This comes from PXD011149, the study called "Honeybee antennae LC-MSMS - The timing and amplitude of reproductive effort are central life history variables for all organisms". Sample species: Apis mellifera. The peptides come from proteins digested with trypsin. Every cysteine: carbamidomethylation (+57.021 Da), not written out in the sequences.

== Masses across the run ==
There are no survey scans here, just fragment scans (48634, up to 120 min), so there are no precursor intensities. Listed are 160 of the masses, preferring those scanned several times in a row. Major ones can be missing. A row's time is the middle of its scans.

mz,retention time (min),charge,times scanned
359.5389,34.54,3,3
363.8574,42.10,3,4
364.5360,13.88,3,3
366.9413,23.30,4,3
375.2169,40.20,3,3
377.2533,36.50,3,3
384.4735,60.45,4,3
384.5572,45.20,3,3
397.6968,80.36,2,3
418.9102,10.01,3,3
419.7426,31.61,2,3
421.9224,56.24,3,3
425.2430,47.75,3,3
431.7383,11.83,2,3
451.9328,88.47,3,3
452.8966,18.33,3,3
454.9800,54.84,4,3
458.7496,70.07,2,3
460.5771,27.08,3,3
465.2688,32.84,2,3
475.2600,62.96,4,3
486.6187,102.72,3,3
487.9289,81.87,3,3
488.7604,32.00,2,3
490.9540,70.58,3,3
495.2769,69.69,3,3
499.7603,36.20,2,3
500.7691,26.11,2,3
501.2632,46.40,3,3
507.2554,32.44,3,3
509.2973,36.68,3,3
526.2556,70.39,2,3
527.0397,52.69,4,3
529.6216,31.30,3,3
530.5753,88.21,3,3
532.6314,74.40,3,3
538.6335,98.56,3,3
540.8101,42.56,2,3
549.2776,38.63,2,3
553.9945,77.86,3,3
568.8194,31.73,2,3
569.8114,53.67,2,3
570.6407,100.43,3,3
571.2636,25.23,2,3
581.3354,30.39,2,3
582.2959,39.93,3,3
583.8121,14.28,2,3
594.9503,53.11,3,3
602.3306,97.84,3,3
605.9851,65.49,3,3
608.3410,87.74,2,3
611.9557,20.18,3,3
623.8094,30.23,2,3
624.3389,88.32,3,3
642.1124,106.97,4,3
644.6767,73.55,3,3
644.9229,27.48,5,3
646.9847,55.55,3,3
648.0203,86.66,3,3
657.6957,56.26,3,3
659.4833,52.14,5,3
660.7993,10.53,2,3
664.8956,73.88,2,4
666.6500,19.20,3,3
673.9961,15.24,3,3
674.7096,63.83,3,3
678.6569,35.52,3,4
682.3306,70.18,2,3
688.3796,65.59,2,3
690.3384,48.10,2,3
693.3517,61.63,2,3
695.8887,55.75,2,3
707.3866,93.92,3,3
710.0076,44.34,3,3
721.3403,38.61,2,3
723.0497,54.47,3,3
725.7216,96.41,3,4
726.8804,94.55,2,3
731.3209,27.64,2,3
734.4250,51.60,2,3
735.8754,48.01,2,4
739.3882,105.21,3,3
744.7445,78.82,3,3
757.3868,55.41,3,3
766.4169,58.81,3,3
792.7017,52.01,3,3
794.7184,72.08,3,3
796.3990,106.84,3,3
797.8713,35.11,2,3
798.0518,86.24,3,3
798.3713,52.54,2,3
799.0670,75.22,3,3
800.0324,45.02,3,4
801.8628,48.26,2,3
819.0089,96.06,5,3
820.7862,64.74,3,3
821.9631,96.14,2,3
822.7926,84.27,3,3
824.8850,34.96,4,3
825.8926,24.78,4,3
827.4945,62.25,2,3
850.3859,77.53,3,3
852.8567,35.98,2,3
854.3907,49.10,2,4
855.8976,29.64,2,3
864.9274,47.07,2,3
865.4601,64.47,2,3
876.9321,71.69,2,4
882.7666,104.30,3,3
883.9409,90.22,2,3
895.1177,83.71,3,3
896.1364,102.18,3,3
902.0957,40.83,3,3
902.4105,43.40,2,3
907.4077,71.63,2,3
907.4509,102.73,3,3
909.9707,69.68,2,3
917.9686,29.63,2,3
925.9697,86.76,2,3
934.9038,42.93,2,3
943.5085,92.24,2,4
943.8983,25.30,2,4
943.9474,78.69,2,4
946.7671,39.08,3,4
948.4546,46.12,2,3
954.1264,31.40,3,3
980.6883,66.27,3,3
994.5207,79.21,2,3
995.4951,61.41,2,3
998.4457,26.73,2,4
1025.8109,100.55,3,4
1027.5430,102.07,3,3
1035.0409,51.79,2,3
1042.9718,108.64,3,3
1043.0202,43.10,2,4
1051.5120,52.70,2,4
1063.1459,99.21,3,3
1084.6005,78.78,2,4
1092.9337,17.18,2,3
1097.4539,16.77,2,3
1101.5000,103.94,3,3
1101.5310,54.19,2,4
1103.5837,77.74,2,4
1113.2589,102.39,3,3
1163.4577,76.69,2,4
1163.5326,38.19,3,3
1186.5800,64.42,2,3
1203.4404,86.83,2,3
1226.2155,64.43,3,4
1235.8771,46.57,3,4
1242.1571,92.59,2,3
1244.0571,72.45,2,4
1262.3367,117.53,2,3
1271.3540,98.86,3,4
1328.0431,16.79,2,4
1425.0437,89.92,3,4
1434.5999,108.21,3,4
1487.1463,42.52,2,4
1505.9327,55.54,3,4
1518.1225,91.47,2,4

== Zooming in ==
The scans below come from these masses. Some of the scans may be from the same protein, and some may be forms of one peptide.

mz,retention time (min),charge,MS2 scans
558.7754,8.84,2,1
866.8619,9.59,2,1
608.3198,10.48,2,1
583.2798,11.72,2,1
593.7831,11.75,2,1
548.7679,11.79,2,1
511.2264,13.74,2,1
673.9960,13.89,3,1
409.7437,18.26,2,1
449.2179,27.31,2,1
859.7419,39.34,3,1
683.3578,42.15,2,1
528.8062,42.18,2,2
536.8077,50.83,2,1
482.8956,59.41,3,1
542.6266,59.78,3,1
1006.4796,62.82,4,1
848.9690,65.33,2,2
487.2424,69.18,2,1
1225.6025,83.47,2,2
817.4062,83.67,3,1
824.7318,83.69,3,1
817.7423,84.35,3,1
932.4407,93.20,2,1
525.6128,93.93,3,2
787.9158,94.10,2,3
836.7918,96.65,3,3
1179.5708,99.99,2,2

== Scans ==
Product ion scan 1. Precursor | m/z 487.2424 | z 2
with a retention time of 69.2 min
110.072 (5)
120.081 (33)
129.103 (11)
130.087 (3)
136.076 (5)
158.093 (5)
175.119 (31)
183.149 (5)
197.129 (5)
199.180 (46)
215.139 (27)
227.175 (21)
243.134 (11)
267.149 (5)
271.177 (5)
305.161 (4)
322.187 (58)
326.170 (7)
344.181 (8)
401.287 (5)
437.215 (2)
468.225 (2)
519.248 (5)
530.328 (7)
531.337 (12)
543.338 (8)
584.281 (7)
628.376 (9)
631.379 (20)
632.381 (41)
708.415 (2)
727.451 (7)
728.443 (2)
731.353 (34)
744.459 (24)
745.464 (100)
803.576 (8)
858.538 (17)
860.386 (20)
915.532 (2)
Fragment ions:
175.119 y1+ +R
322.187 y2+ +F
437.215 y3+ +D
584.281 y4+ +F
731.353 y5+ +F
860.386 y6+ +E
243.134 b2+ +IE
158.093 y1-NH3+
305.161 y2-NH3+
215.139 a2+
120.081 imm. F
Candidate: IEFFDFR, confident, 99%
Apparently also in the isolation window: LLLTEILR, 2+, precursor 485.82. Ions: b2+ 227.175, y3+ 401.287, y4+ 530.328, y5+ 631.379, y6+ 744.459

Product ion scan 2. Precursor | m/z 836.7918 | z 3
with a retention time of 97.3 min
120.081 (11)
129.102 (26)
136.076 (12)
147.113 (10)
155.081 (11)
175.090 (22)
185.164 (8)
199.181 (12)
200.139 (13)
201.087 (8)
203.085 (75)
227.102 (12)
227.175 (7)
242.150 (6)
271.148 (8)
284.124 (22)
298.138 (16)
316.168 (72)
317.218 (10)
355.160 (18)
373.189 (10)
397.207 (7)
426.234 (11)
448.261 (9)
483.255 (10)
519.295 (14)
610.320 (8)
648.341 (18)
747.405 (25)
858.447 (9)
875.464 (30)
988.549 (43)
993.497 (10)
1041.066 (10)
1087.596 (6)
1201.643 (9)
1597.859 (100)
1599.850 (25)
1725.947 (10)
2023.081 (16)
Fragment ions:
147.113 y1+ +K
317.218 y3+ +GL
448.261 y4+ +M
519.295 y5+ +A
648.341 y6+ +E
747.405 y7+ +V
875.464 y8+ +Q
988.549 y9+ +L
1597.859 y15+
1725.947 y16+ +K
2023.081 y19+ +PEA
203.085 b2+ +MA
316.168 b3+ +L
129.102 y1-H2O+
175.090 a2+
155.081 int. GP
199.181 int. LL-CO
200.139 int. AK
201.087 int. EA
227.102 int. PE
227.175 int. LL
242.150 int. LQ
284.124 int. GPE
298.138 int. PEA
355.160 int. GPEA
373.189 int. AMGL
397.207 int. LGPE
426.234 int. PEAK
610.320 int. PGELNV
Candidate: MALLGPEAKPGELNVLQVEAMGLK, confident, 99%

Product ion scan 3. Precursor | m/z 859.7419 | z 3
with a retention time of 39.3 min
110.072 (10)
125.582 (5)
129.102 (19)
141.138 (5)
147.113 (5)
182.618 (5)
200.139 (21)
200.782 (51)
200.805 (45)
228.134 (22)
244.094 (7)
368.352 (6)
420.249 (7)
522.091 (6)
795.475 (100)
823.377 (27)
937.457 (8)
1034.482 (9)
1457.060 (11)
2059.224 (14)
Fragment ions: -
Candidate: no confident match

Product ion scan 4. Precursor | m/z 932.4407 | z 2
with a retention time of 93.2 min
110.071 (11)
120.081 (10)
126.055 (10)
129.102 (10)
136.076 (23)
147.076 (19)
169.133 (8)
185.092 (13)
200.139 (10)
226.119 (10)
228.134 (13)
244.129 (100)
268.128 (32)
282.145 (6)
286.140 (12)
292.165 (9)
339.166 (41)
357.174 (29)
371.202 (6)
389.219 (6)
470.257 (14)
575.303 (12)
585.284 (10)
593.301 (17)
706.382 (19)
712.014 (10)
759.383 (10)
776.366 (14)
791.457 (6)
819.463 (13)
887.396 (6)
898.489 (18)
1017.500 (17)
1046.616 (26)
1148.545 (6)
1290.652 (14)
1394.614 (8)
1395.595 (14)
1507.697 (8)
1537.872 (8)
Fragment ions:
371.202 y3+ +HSK
776.366 y7+
1017.500 y9+ +LQ
1148.545 y10+ +M
1394.614 y12+ +DM
1507.697 y13+ +I
185.092 b2+ +[Acetyl]-AA
286.140 b3+ +T
357.174 b4+ +A
470.257 b5+ +I
585.284 b6+ +D
129.102 y1-H2O+
887.396 y8-NH3+
268.128 b3-H2O+
339.166 b4-H2O+
226.119 int. ATA-H2O
244.129 int. ATA
110.071 imm. H
120.081 imm. F
Candidate: [Acetyl]-AATAIDMMLQSNGFHSK, confident, 99%

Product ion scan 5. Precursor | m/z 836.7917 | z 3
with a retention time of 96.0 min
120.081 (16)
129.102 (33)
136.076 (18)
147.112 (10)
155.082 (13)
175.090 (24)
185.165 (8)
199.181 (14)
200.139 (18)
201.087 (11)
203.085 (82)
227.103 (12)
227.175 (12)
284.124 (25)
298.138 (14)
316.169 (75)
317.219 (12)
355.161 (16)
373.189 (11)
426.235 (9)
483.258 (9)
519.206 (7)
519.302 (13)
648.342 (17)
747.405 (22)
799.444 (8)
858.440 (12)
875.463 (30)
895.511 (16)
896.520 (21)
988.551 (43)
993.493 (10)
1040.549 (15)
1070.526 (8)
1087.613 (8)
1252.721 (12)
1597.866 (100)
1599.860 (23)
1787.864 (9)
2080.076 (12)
The same precursor as scan 2. Shared peaks include that scan's y1+, y3+, y5+, y6+, y7+, y8+, y9+ and y15+.
Fragment ions:
147.112 y1+ +K
317.219 y3+ +GL
519.302 y5+ +AM
648.342 y6+ +E
747.405 y7+ +V
875.463 y8+ +Q
988.551 y9+ +L
1087.613 y10+ +V
1597.866 y15+
799.444 y15++
2080.076 y20+
1040.549 y20++
203.085 b2+ +MA
316.169 b3+ +L
129.102 y1-H2O+
858.440 y8-NH3+
175.090 a2+
155.082 int. GP
199.181 int. LL-CO
200.139 int. AK
201.087 int. EA
227.103 int. PE
227.175 int. LL
284.124 int. GPE
298.138 int. PEA
355.161 int. GPEA
373.189 int. AMGL
426.235 int. PEAK
Candidate: MALLGPEAKPGELNVLQVEAMGLK, confident, 99%

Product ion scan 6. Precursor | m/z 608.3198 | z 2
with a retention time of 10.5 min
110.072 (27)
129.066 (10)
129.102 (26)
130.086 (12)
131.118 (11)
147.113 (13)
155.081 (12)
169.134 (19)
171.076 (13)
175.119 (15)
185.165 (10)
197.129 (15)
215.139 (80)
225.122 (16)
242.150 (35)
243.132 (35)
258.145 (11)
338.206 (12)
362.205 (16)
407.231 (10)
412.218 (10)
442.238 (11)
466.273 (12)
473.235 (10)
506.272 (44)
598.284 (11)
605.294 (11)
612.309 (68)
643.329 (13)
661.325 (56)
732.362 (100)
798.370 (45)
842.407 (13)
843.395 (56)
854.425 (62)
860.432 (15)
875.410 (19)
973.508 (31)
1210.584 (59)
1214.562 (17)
Fragment ions:
147.113 y1+ +K
362.205 y3+ +SQ
661.325 y6+ +GNQ
732.362 y7+ +A
860.432 y8+ +Q
973.508 y9+ +L
243.132 b2+ +EI
854.425 b8+
129.102 y1-H2O+
130.086 y1-NH3+
258.145 y2-NH3+
473.235 y4-NH3+
842.407 y8-H2O+
843.395 y8-NH3+
225.122 b2-H2O+
338.206 b3-H2O+
466.273 b4-H2O+
215.139 a2+
129.066 int. AG
242.150 int. LQ
Candidate: EILQAGNQSQK, confident, 99%

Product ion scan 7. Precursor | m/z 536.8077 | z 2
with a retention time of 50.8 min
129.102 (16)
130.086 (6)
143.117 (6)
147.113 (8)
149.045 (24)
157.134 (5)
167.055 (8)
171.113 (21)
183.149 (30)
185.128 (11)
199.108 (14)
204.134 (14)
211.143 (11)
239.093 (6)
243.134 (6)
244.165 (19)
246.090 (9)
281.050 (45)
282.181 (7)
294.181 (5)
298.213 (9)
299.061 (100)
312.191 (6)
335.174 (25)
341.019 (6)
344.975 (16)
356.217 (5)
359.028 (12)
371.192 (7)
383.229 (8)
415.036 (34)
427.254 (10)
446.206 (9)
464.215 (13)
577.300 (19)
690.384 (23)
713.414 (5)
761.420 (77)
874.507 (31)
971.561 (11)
Fragment ions:
147.113 y1+ +K
204.134 y2+ +G
335.174 y3+ +M
464.215 y4+ +E
577.300 y5+ +L
690.384 y6+ +L
761.420 y7+ +A
874.507 y8+ +I
971.561 y9+ +P
199.108 b2+ +TP
312.191 b3+ +I
383.229 b4+ +A
129.102 y1-H2O+
130.086 y1-NH3+
446.206 y4-H2O+
294.181 b3-H2O+
171.113 a2+
157.134 int. IA-CO
183.149 int. PI-CO
185.128 int. IA
211.143 int. PI
243.134 int. LE
282.181 int. PIA
298.213 int. IAL
356.217 int. LLE
427.254 int. ALLE
Candidate: TPIALLEMGK, confident, 99%

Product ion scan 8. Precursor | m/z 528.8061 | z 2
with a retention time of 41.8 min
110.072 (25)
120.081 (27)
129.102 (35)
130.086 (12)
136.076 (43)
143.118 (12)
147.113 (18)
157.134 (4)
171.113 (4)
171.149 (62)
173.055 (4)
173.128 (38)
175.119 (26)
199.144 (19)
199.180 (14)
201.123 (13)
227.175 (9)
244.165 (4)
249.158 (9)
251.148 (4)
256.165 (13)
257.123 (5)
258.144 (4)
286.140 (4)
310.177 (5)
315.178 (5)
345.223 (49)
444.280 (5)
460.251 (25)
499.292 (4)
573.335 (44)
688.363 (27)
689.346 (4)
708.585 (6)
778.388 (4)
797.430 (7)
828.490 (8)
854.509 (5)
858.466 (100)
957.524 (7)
Fragment ions:
175.119 y1+ +R
345.223 y3+ +GI
460.251 y4+ +D
573.335 y5+ +L
688.363 y6+ +D
858.466 y8+ +GI
199.144 b2+ +VV
256.165 b3+ +G
171.149 a2+
143.118 int. GI-CO
171.113 int. GI
173.055 int. DG
286.140 int. GID
Candidate: VVGIDLDGIR, confident, 99%

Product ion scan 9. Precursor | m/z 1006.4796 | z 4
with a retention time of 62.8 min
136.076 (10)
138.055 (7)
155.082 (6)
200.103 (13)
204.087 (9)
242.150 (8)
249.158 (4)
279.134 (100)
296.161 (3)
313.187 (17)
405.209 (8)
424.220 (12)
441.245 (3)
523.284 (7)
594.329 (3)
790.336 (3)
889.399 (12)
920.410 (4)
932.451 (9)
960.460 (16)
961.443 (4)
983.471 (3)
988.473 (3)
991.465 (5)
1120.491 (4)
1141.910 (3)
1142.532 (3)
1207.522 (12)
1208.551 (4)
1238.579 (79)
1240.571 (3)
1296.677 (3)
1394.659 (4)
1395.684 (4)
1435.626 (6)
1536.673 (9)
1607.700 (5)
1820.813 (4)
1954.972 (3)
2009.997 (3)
Fragment ions:
279.134 y2+ +PY
1238.579 y12+
1394.659 y14+ +GV
200.103 b2+ +QA
313.187 b3+ +I
441.245 b4+ +Q
296.161 b3-NH3+
424.220 b4-NH3+
523.284 b5-NH3+
594.329 b6-NH3+
1296.677 b12-H2O+
155.082 int. PG
242.150 int. IQ
136.076 imm. Y
Candidate: QAIQVAQFNQVSHAPGGYPSGPSGSYGVPSRPSGSYGAPY, possible, 60%; or something else, possible, 40%

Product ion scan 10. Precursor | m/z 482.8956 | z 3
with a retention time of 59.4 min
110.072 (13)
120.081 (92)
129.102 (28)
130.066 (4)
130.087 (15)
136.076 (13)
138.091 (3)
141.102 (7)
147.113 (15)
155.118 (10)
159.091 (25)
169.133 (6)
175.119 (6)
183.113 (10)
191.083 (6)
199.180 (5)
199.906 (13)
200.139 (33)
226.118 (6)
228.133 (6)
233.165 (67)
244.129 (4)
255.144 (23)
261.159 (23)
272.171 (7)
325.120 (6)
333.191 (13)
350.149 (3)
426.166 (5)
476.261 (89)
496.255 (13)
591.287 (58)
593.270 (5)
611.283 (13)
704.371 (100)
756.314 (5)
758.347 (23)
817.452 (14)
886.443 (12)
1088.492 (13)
Fragment ions:
147.113 y1+ +K
333.191 y2+ +W
496.255 y3+ +Y
611.283 y4+ +D
758.347 y5+ +F
886.443 y6+ +K
1088.492 y8+ +SD
228.133 b2+ +NL
129.102 y1-H2O+
130.087 y1-NH3+
593.270 y4-H2O+
200.139 a2+
426.166 int. FDY
120.081 imm. F
136.076 imm. Y
159.091 imm. W
Candidate: NLMSDKFDYWK, confident, 99%

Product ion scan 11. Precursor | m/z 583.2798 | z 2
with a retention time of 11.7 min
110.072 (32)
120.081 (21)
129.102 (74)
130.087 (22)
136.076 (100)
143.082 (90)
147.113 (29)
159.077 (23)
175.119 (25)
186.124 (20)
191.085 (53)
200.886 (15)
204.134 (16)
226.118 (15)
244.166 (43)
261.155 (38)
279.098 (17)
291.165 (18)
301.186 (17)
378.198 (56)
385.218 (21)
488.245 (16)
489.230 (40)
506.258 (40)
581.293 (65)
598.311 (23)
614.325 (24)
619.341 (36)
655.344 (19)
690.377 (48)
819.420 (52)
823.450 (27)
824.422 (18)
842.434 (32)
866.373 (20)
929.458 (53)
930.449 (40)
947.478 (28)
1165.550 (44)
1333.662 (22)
Fragment ions:
147.113 y1+ +K
204.134 y2+ +G
291.165 y3+ +S
378.198 y4+ +S
506.258 y5+ +Q
619.341 y6+ +I
690.377 y7+ +A
819.420 y8+ +E
947.478 y9+ +Q
129.102 y1-H2O+
130.087 y1-NH3+
186.124 y2-H2O+
488.245 y5-H2O+
489.230 y5-NH3+
930.449 y9-NH3+
191.085 a2+
1165.550 prec+
Candidate: SMQEAIQSSGK, confident, 99%

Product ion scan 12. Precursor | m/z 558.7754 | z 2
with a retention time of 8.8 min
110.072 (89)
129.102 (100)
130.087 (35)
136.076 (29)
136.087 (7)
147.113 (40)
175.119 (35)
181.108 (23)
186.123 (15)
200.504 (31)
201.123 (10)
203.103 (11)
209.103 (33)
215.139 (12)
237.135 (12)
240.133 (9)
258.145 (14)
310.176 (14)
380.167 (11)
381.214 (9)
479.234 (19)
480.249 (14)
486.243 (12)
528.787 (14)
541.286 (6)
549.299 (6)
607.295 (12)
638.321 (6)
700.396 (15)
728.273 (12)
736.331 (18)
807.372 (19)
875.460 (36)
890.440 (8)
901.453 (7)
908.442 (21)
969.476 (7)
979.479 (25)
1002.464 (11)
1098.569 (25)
Fragment ions:
147.113 y1+ +K
310.176 y2+ +Y
381.214 y3+ +A
638.321 y5+ +QE
908.442 y8+ +GNV
979.479 y9+ +A
209.103 b2+ +HA
380.167 b4+ +GN
479.234 b5+ +V
607.295 b6+ +Q
736.331 b7+ +E
807.372 b8+ +A
129.102 y1-H2O+
130.087 y1-NH3+
890.440 y8-H2O+
181.108 a2+
110.072 imm. H
136.076 imm. Y
Candidate: HAGNVQEAYK, confident, 99%

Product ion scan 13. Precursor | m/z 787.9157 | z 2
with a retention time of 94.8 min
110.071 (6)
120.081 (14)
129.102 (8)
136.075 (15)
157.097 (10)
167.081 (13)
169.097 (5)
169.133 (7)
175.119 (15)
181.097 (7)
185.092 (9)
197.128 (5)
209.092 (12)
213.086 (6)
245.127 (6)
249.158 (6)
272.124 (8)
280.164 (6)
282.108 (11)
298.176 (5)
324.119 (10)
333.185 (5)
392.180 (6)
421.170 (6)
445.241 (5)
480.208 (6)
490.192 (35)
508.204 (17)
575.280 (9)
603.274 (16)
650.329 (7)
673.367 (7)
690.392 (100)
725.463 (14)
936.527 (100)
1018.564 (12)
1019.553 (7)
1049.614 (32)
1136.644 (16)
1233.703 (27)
Fragment ions:
175.119 y1+ +R
333.185 y3+ +AS
690.392 y6+ +PFL
936.527 y8+ +FV
1049.614 y9+ +L
1136.644 y10+ +S
1233.703 y11+ +P
245.127 y2-NH3+
673.367 y6-NH3+
209.092 b2-H2O+
324.119 b3-H2O+
421.170 b4-H2O+
508.204 b5-H2O+
157.097 int. PS-CO
167.081 int. PS-H2O
169.133 int. VP-CO
185.092 int. PS
197.128 int. VP
213.086 int. PD
280.164 int. PSL-H2O
298.176 int. PSL
445.241 int. PSLF
120.081 imm. F
Candidate: EPDPSLFVPFLASR, confident, 99%

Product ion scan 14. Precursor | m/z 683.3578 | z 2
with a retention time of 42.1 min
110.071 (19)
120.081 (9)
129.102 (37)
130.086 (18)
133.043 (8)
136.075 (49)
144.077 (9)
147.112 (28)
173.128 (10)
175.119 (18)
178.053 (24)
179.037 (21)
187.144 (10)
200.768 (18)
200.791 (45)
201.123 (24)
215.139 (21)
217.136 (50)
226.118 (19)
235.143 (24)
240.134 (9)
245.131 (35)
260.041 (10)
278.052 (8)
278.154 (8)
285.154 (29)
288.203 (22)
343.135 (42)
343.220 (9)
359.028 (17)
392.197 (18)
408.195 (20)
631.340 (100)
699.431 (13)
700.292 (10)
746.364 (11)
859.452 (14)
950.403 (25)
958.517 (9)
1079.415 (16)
Fragment ions:
147.112 y1+ +K
631.340 y6+
746.364 y7+ +D
859.452 y8+ +L
958.517 y9+ +V
245.131 b2+ +ML
408.195 b3+ +Y
129.102 y1-H2O+
130.086 y1-NH3+
217.136 a2+
136.075 imm. Y
Candidate: MLYVLDPSAQTK, confident, 99%

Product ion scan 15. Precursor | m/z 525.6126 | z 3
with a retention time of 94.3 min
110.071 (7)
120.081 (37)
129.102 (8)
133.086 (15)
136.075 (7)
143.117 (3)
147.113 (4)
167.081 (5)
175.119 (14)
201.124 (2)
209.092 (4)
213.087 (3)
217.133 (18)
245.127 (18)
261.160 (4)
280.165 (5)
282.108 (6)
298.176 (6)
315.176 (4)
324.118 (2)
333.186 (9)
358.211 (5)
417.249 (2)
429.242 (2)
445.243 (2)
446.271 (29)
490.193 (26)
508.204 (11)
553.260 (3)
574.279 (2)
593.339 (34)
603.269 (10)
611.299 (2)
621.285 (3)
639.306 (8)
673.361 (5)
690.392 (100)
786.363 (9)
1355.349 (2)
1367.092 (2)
The same neutral mass as scan 13, at another charge. Recurring here: that scan's y1+, y3+ and y6+.
Fragment ions:
175.119 y1+ +R
333.186 y3+ +AS
446.271 y4+ +L
593.339 y5+ +F
690.392 y6+ +P
639.306 b6+
786.363 b7+ +F
245.127 y2-NH3+
315.176 y3-H2O+
429.242 y4-NH3+
673.361 y6-NH3+
209.092 b2-H2O+
324.118 b3-H2O+
508.204 b5-H2O+
621.285 b6-H2O+
611.299 a6+
201.124 int. SL
213.087 int. PD
261.160 int. LF
280.165 int. PSL-H2O
298.176 int. PSL
358.211 int. PFL
445.243 int. PSLF
120.081 imm. F
Candidate: EPDPSLFVPFLASR, confident, 99%

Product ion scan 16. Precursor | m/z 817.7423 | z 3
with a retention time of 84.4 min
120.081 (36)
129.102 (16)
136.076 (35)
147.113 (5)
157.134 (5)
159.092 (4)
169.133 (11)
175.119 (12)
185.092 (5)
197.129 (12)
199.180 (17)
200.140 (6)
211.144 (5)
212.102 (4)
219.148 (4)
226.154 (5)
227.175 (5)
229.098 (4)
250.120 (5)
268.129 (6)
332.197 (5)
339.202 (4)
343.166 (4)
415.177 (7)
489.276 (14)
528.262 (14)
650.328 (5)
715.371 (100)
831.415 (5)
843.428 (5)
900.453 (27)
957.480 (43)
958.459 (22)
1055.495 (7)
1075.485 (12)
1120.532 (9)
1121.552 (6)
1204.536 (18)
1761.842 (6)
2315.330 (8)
Fragment ions:
175.119 y1+ +R
489.276 y4+ +LSN
715.371 y6+ +PE
843.428 y8+ +GA
900.453 y9+ +G
957.480 y10+ +G
1120.532 y11+ +Y
227.175 b2+ +II
199.180 a2+
211.144 int. IP
229.098 int. PM
415.177 int. PMW
528.262 int. IPMW
136.076 imm. Y
159.092 imm. W
Candidate: IIPMWLSETSTAYGGGAPELSNR isolated at M+1, probable, 90%

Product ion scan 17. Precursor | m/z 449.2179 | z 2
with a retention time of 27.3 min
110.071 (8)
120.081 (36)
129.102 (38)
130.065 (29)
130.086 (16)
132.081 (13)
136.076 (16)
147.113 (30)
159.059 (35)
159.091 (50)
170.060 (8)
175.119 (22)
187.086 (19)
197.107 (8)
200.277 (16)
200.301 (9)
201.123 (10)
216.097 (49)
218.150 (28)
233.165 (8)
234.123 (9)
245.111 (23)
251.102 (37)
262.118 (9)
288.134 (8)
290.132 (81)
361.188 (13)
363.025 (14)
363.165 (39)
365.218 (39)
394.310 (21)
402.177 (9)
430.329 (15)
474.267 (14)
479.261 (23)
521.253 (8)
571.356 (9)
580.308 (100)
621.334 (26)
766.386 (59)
Fragment ions:
147.113 y1+ +K
218.150 y2+ +A
365.218 y3+ +F
479.261 y4+ +N
580.308 y5+ +T
766.386 y6+ +W
129.102 y1-H2O+
130.086 y1-NH3+
201.123 y2-NH3+
290.132 a2+
216.097 int. TN
234.123 int. NF-CO
262.118 int. NF
288.134 int. WT
363.165 int. TNF
402.177 int. WTN
120.081 imm. F
159.091 imm. W
Candidate: MWTNFAK, confident, 99%

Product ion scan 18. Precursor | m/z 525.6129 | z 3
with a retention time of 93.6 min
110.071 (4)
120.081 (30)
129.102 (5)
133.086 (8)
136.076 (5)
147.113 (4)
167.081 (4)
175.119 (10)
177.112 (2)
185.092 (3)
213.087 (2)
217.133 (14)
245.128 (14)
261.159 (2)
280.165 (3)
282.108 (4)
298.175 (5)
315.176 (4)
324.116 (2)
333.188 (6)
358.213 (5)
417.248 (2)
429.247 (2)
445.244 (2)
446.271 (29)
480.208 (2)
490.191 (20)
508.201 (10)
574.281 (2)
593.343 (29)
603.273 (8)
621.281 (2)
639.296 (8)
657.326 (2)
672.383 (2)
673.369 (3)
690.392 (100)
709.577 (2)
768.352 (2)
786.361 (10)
The same neutral mass as scan 13, at another charge. Recurring here: that scan's y1+, y3+ and y6+.
Fragment ions:
175.119 y1+ +R
333.188 y3+ +AS
446.271 y4+ +L
593.343 y5+ +F
690.392 y6+ +P
639.296 b6+
786.361 b7+ +F
245.128 y2-NH3+
315.176 y3-H2O+
429.247 y4-NH3+
672.383 y6-H2O+
673.369 y6-NH3+
324.116 b3-H2O+
508.201 b5-H2O+
621.281 b6-H2O+
768.352 b7-H2O+
167.081 int. PS-H2O
185.092 int. PS
213.087 int. PD
261.159 int. LF
280.165 int. PSL-H2O
298.175 int. PSL
358.213 int. PFL
445.244 int. PSLF
657.326 int. PDPSLF
120.081 imm. F
Candidate: EPDPSLFVPFLASR, confident, 99%

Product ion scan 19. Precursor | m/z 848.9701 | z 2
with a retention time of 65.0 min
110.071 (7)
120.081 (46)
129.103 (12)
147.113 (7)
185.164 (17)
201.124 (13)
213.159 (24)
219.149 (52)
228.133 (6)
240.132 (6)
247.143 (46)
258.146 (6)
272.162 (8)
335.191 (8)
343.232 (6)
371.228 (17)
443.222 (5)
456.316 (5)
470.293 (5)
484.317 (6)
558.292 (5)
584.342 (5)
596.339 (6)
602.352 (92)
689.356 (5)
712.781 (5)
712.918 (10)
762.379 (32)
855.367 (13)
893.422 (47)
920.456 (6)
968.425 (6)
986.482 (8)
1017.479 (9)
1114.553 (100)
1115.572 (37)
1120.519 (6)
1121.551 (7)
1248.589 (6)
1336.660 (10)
Fragment ions:
147.113 y1+ +K
689.356 y5+
920.456 y8+ +SGS
1114.553 y10+ +PP
213.159 b2+ +VL
470.293 b5+ +VTG
129.103 y1-H2O+
185.164 a2+
240.132 int. VTG-H2O
258.146 int. VTG
272.162 int. TGL
371.228 int. LVTG
Candidate: VLVTGLPPSGSWQDLK, possible, 60%; or something else, possible, 40%
Apparently also in the isolation window: FVLSGANIMCPGLTSK, 2+, precursor 847.93. Ions: b2+ 247.143, y3+ 335.191, y6+ 602.352, y7+ 762.379, y8+ 893.422

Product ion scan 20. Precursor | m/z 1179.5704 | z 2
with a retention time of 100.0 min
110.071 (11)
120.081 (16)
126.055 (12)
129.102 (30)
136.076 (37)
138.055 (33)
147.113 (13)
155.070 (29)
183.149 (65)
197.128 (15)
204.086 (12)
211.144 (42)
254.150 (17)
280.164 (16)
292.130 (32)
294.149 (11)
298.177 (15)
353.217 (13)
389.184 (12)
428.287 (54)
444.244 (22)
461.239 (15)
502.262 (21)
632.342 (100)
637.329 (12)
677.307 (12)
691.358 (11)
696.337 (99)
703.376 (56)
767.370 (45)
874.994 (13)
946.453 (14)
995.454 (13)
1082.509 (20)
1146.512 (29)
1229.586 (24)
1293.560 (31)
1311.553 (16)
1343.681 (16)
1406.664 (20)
Fragment ions:
147.113 y1+ +K
294.149 y2+ +M[Oxidation]
696.337 y6+
767.370 y7+ +A
1146.512 y10+ +SYE
1293.560 y11+ +F
1406.664 y12+ +L
129.102 y1-H2O+
632.342 y6-CH4SO+
703.376 y7-CH4SO+
1082.509 y10-CH4SO+
1229.586 y11-CH4SO+
280.164 int. SPI-H2O
298.177 int. SPI
461.239 int. SPIY
502.262 int. PIYQ
120.081 imm. F
136.076 imm. Y
Candidate: ISSPIYQYLFSYEAPTGFM[Oxidation]K, probable, 90%

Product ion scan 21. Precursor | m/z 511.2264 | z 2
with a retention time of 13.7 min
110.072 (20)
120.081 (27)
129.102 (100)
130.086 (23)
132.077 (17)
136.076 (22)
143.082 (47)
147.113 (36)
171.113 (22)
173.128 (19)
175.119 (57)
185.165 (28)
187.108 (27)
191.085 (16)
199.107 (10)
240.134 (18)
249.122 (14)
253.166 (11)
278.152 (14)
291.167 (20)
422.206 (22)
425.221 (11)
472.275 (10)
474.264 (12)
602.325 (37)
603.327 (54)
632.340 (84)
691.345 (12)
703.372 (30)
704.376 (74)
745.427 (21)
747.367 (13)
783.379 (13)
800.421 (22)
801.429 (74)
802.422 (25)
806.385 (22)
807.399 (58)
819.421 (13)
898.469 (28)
Fragment ions:
147.113 y1+ +K
291.167 y3+ +SG
422.206 y4+ +M
632.340 y6+ +PL
747.367 y7+ +D
129.102 y1-H2O+
130.086 y1-NH3+
187.108 y2-NH3+
Candidate: NCDPLMSGK, confident, 99%

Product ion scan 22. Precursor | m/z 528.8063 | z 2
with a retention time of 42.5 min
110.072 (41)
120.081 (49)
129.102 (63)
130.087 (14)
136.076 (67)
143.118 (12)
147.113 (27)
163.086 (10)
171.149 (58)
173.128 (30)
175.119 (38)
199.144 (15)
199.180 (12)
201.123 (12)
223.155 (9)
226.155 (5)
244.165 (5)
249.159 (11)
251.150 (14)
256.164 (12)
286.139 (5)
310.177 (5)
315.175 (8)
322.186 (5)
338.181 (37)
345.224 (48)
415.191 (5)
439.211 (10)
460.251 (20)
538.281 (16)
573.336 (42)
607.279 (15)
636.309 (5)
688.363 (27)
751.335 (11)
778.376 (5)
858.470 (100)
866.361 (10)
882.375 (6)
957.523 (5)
The same precursor as scan 8. Shared peaks include scan 8's b2+, b3+, y1+, y3+, y4+, y5+, y6+ and y8+.
Fragment ions:
175.119 y1+ +R
345.224 y3+ +GI
460.251 y4+ +D
573.336 y5+ +L
688.363 y6+ +D
858.470 y8+ +GI
199.144 b2+ +VV
256.164 b3+ +G
171.149 a2+
286.139 int. GID
Candidate: VVGIDLDGIR, confident, 99%
Apparently also in the isolation window: HIGMVYSGMGPDYR, 3+, precursor 528.24. Ions: b2+ 251.150, y2+ 338.181, b4+ 439.211, b5+ 538.281, y5+ 607.279, y8+ 882.375

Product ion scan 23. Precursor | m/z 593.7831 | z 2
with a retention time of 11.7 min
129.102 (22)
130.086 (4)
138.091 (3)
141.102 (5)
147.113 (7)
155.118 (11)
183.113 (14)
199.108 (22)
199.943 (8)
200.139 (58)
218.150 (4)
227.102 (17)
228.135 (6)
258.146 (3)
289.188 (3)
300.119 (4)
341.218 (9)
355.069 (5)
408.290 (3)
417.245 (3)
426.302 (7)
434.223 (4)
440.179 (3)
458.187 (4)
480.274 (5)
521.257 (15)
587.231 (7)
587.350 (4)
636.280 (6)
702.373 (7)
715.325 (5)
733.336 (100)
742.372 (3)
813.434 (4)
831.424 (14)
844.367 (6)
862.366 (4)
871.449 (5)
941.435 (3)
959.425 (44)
Fragment ions:
147.113 y1+ +K
434.223 y4+ +SAE
521.257 y5+ +S
636.280 y6+ +D
733.336 y7+ +P
862.366 y8+ +E
959.425 y9+ +P
228.135 b2+ +NL
129.102 y1-H2O+
130.086 y1-NH3+
258.146 y2-H2O+
715.325 y7-H2O+
844.367 y8-H2O+
941.435 y9-H2O+
200.139 a2+
199.108 int. PE-CO
227.102 int. PE
300.119 int. PDS
458.187 int. PDSSA
587.231 int. PDSSAE
Candidate: NLPEPDSSAEK, confident, 99%
Apparently also in the isolation window: NLKEDGIQAAK, 2+, precursor 593.82. Ions: y2+ 218.150, y3+ 289.188, y4+ 417.245, y6+ 587.350, y7+ 702.373, y8+ 831.424

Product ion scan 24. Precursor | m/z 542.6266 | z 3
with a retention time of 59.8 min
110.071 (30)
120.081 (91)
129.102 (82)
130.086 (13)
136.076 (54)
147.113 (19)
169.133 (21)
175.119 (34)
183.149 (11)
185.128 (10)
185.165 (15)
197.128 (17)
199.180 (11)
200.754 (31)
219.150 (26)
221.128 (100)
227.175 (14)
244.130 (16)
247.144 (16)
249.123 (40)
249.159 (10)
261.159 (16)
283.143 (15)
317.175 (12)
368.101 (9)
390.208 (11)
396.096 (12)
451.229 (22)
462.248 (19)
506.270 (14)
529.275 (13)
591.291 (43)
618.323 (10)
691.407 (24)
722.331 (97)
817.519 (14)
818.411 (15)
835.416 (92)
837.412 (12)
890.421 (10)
Fragment ions:
175.119 y1+ +R
390.208 y3+ +QS
818.411 y7+
247.144 b2+ +VF
451.229 y8-H2O++
219.150 a2+
120.081 imm. F
136.076 imm. Y
Candidate: VFLYALTSNNLQSR, probable, 90%

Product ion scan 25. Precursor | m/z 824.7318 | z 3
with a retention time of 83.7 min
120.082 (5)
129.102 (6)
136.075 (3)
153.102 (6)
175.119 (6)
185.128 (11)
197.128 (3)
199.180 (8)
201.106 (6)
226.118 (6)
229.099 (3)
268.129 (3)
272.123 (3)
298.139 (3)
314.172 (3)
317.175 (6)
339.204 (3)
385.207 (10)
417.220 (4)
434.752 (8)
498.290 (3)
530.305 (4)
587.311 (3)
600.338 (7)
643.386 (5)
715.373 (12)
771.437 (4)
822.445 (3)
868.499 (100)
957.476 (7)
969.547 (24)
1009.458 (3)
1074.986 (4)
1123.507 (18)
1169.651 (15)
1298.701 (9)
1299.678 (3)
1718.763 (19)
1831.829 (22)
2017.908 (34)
Fragment ions:
175.119 y1+ +R
715.373 y6+
957.476 y10+
1718.763 y17+
1831.829 y18+ +L
2017.908 y19+ +W
1009.458 y19++
1074.986 y20++ +M
1123.507 y21++ +P
199.180 a2+
226.118 int. GAP
298.139 int. APE
136.075 imm. Y
Candidate: IIPMWLSETSTAYGGGAPELSNR with a sodium ion in place of a proton (+21.982 Da); the site is not settled, possible, 40%; or something else, possible, 60%

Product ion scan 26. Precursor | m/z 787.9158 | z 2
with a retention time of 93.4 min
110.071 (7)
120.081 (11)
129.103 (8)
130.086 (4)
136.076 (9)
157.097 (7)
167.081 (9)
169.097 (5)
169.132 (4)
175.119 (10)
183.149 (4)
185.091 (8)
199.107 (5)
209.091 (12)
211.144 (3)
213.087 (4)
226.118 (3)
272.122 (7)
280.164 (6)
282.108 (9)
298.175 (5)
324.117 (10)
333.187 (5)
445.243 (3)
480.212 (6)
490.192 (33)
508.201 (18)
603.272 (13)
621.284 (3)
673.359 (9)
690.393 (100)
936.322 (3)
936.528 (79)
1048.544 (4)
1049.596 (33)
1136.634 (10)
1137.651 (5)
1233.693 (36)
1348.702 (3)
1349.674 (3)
Same neutral mass as scan 18, in a different charge state and at about the same time. Recurring here: scan 18's y1+, y3+ and y6+.
Fragment ions:
175.119 y1+ +R
333.187 y3+ +AS
690.393 y6+ +PFL
936.528 y8+ +FV
1049.596 y9+ +L
1136.634 y10+ +S
1233.693 y11+ +P
1348.702 y12+ +D
673.359 y6-NH3+
209.091 b2-H2O+
324.117 b3-H2O+
508.201 b5-H2O+
621.284 b6-H2O+
199.107 a2+
157.097 int. PS-CO
167.081 int. PS-H2O
185.091 int. PS
213.087 int. PD
280.164 int. PSL-H2O
298.175 int. PSL
445.243 int. PSLF
120.081 imm. F
Candidate: EPDPSLFVPFLASR, confident, 99%

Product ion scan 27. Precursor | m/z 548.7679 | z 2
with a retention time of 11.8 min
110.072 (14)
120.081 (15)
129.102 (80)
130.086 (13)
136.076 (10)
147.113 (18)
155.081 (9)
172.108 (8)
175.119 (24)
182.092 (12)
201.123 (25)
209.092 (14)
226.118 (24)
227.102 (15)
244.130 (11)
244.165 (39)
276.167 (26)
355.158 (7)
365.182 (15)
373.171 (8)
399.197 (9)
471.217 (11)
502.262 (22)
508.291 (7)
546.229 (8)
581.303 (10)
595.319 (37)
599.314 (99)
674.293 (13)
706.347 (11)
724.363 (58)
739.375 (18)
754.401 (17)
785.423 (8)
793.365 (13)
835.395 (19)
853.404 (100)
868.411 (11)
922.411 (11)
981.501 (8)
Fragment ions:
175.119 y1+ +R
276.167 y2+ +T
739.375 y6+
868.411 y7+ +E
981.501 y8+ +L
706.347 b6+
922.411 b8+ +DT
502.262 y4-NH3+
201.123 a2+
136.076 imm. Y
Candidate: DLEGYKDTR, confident, 99%

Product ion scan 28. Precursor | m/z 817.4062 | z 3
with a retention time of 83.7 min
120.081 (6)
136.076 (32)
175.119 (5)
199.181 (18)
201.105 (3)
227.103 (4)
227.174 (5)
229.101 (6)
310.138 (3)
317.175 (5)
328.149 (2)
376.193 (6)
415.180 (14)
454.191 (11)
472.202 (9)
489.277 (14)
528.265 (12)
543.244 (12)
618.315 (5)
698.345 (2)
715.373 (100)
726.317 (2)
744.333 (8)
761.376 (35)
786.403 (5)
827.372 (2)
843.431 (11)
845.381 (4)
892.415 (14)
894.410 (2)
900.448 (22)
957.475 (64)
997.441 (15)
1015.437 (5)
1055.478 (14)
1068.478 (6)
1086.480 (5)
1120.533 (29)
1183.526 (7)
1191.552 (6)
Fragment ions:
175.119 y1+ +R
376.193 y3+ +SN
489.277 y4+ +L
618.315 y5+ +E
715.373 y6+ +P
786.403 y7+ +A
843.431 y8+ +G
900.448 y9+ +G
957.475 y10+ +G
1120.533 y11+ +Y
1191.552 y12+ +A
227.174 b2+ +II
698.345 y6-NH3+
1055.478 y20-NH3++
199.181 a2+
201.105 int. PM-CO
227.103 int. PE
229.101 int. PM
415.180 int. PMW
528.265 int. IPMW
744.333 int. PMWLSE
136.076 imm. Y
Candidate: IIPMWLSETSTAYGGGAPELSNR, confident, 99%

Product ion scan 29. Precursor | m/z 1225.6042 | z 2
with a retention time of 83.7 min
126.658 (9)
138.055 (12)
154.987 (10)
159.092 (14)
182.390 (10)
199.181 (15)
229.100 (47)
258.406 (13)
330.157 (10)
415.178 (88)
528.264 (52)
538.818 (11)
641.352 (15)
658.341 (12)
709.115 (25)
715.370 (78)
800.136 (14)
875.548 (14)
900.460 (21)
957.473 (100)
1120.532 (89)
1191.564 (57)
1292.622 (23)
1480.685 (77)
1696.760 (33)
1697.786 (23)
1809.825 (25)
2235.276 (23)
Same neutral mass as scan 28, at another charge and at about the same time. Shared peaks include scan 28's y6+, y9+, y10+, y11+ and y12+.
Fragment ions:
715.370 y6+
900.460 y9+ +GGA
957.473 y10+ +G
1120.532 y11+ +Y
1191.564 y12+ +A
1292.622 y13+ +T
1480.685 y15+ +TS
1696.760 y17+ +SE
641.352 b5+
199.181 a2+
229.100 int. PM
415.178 int. PMW
528.264 int. IPMW
159.092 imm. W
Candidate: IIPMWLSETSTAYGGGAPELSNR, probable, 90%

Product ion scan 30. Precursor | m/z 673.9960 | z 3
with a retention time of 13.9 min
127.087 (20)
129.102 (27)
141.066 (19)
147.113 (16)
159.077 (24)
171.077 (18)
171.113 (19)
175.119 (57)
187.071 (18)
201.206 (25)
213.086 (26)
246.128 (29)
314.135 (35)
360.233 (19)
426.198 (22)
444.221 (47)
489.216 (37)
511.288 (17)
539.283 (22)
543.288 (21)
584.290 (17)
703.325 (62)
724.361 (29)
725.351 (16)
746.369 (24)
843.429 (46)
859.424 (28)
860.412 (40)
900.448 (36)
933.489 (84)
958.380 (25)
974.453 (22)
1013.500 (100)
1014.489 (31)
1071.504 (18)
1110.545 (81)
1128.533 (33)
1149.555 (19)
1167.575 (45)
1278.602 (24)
Fragment ions: -
Candidate: no confident match

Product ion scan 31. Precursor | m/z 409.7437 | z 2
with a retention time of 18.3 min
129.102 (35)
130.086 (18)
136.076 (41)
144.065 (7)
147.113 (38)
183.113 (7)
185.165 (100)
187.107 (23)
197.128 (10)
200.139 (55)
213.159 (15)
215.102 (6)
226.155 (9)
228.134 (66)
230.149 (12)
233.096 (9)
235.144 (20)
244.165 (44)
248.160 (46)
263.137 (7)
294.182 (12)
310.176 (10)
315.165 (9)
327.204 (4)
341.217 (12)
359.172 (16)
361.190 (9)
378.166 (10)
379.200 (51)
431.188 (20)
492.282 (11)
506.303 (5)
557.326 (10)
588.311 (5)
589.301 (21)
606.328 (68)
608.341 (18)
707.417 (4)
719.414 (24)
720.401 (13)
Fragment ions:
147.113 y1+ +K
248.160 y2+ +T
379.200 y3+ +M
492.282 y4+ +I
606.328 y5+ +N
719.414 y6+ +I
213.159 b2+ +VI
327.204 b3+ +N
129.102 y1-H2O+
130.086 y1-NH3+
230.149 y2-H2O+
361.190 y3-H2O+
588.311 y5-H2O+
589.301 y5-NH3+
310.176 b3-NH3+
185.165 a2+
200.139 int. IN-CO
228.134 int. IN
233.096 int. MT
341.217 int. INI
359.172 int. NIM
Candidate: VINIMTK, confident, 99%

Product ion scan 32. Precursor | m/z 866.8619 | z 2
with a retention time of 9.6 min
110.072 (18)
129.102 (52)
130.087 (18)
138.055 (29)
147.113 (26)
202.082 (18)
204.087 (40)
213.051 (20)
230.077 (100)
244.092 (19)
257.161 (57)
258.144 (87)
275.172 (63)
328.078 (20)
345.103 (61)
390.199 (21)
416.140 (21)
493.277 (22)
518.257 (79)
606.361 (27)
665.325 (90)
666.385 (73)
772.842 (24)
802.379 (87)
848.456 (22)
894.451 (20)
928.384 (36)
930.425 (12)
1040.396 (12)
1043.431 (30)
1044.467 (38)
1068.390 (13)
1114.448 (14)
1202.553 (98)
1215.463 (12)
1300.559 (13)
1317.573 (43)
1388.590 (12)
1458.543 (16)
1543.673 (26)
Fragment ions:
147.113 y1+ +K
275.172 y2+ +Q
390.199 y3+ +D
518.257 y5+ +GA
665.325 y6+ +F
802.379 y7+ +H
930.425 y8+ +Q
1044.467 y9+ +N
1202.553 y11+ +GT
1317.573 y12+ +D
230.077 b2+ +ND
345.103 b3+ +D
416.140 b4+ +A
1068.390 b10+
1215.463 b11+ +F
1458.543 b14+ +GAD
129.102 y1-H2O+
130.087 y1-NH3+
257.161 y2-H2O+
258.144 y2-NH3+
1300.559 y12-NH3+
213.051 b2-NH3+
328.078 b3-NH3+
202.082 a2+
1040.396 a10+
244.092 int. DQ
110.072 imm. H
Candidate: NDDADGTNQHFGADQK, confident, 99%

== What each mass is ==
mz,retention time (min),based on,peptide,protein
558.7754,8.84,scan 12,HAGNVQEAYK,"N-alpha-acetyltransferase 15, NatA auxiliary subunit (A0A7M7R4W1)"
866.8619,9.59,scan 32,NDDADGTNQHFGADQK,Nucleoplasmin-like protein isoform X1 (A0A7M7H195)
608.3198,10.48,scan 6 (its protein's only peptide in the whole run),EILQAGNQSQK,Protein SGT1 homolog isoform X1 (A0A7M7R7H1) (rests on one peptide)
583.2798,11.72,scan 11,SMQEAIQSSGK,Heparanase isoform X1 (A0A7M7GQX7)
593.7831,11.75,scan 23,NLPEPDSSAEK,Carboxylic ester hydrolase (A0A7M7R6Q8)
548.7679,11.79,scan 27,DLEGYKDTR,"N-alpha-acetyltransferase 15, NatA auxiliary subunit (A0A7M7R4W1)"
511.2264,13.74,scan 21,NCDPLMSGK,Sodium-dependent multivitamin transporter isoform X1 (A0A7M7GS17)
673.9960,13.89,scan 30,unlabelled,-
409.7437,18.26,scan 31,VINIMTK,Carboxylic ester hydrolase (A0A7M7R6Q8)
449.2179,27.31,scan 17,MWTNFAK,Carboxylic ester hydrolase (A0A7M7R6Q8)
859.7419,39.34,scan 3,unlabelled,-
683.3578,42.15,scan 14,MLYVLDPSAQTK,"N-alpha-acetyltransferase 15, NatA auxiliary subunit (A0A7M7R4W1)"
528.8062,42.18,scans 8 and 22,VVGIDLDGIR,Loricrin (A0A7M7TF39)
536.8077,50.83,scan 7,TPIALLEMGK,Nucleoplasmin-like protein isoform X1 (A0A7M7H195)
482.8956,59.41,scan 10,NLMSDKFDYWK,Carboxylic ester hydrolase (A0A7M7R6Q8)
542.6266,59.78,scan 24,VFLYALTSNNLQSR,Heparanase isoform X1 (A0A7M7GQX7)
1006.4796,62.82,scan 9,QAIQVAQFNQVSHAPGGYPSGPSGSYGVPSRPSGSYGAPY (uncertain),"Loricrin (A0A7M7TF39), if the peptide is right"
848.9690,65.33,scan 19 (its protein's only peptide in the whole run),VLVTGLPPSGSWQDLK (uncertain),"Serine/arginine-rich splicing factor 1B (A0A7M7MUY5), if the peptide is right (rests on one peptide)"
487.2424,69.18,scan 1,IEFFDFR,Sodium-dependent multivitamin transporter isoform X1 (A0A7M7GS17)
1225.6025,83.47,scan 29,IIPMWLSETSTAYGGGAPELSNR,Heparanase isoform X1 (A0A7M7GQX7)
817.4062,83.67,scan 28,IIPMWLSETSTAYGGGAPELSNR,Heparanase isoform X1 (A0A7M7GQX7)
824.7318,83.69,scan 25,"IIPMWLSETSTAYGGGAPELSNR and a sodium ion in place of a proton (+21.982 Da), position not fixed by the fragments (only a guess)","Heparanase isoform X1 (A0A7M7GQX7), if the peptide is right"
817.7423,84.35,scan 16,IIPMWLSETSTAYGGGAPELSNR isolated at M+1,Heparanase isoform X1 (A0A7M7GQX7)
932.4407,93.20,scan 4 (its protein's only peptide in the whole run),[Acetyl]-AATAIDMMLQSNGFHSK,Dynein light intermediate chain (A0A7M7R8J4) (rests on one peptide)
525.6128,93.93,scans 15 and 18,EPDPSLFVPFLASR,Sodium-dependent multivitamin transporter isoform X1 (A0A7M7GS17)
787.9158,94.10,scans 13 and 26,EPDPSLFVPFLASR,Sodium-dependent multivitamin transporter isoform X1 (A0A7M7GS17)
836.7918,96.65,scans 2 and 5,MALLGPEAKPGELNVLQVEAMGLK,Nucleoplasmin-like protein isoform X1 (A0A7M7H195)
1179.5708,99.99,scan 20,ISSPIYQYLFSYEAPTGFM[Oxidation]K,Carboxylic ester hydrolase (A0A7M7R6Q8)

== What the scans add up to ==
- Scans 1, 13, 15, 18, 21 and 26: 3 peptides of Sodium-dependent multivitamin transporter isoform X1 (410454, A0A7M7GS17). These scans cover residues 233-239, 313-321 and 549-562 of its 585 residues.
- Scans 2, 5, 7 and 32: 3 peptides of Nucleoplasmin-like protein isoform X1 (102655896, A0A7M7H195). These scans cover residues 26-41, 46-69 and 74-83 of its 178 residues.
- Scans 10, 17, 20, 23 and 31: 5 peptides of Carboxylic ester hydrolase (LOC409173, A0A7M7R6Q8). These scans cover residues 424-443, 469-493 and 530-540 of its 548 residues.
- Scans 11, 16, 24, 28 and 29: 3 peptides of Heparanase isoform X1 (LOC725623, A0A7M7GQX7). These scans cover residues 312-345 and 462-475 of its 528 residues. Scan 25 may belong here too.
- Scans 12, 14 and 27: 3 peptides of N-alpha-acetyltransferase 15, NatA auxiliary subunit (LOC411163, A0A7M7R4W1). These scans cover residues 130-138, 419-428 and 768-779 of its 856 residues.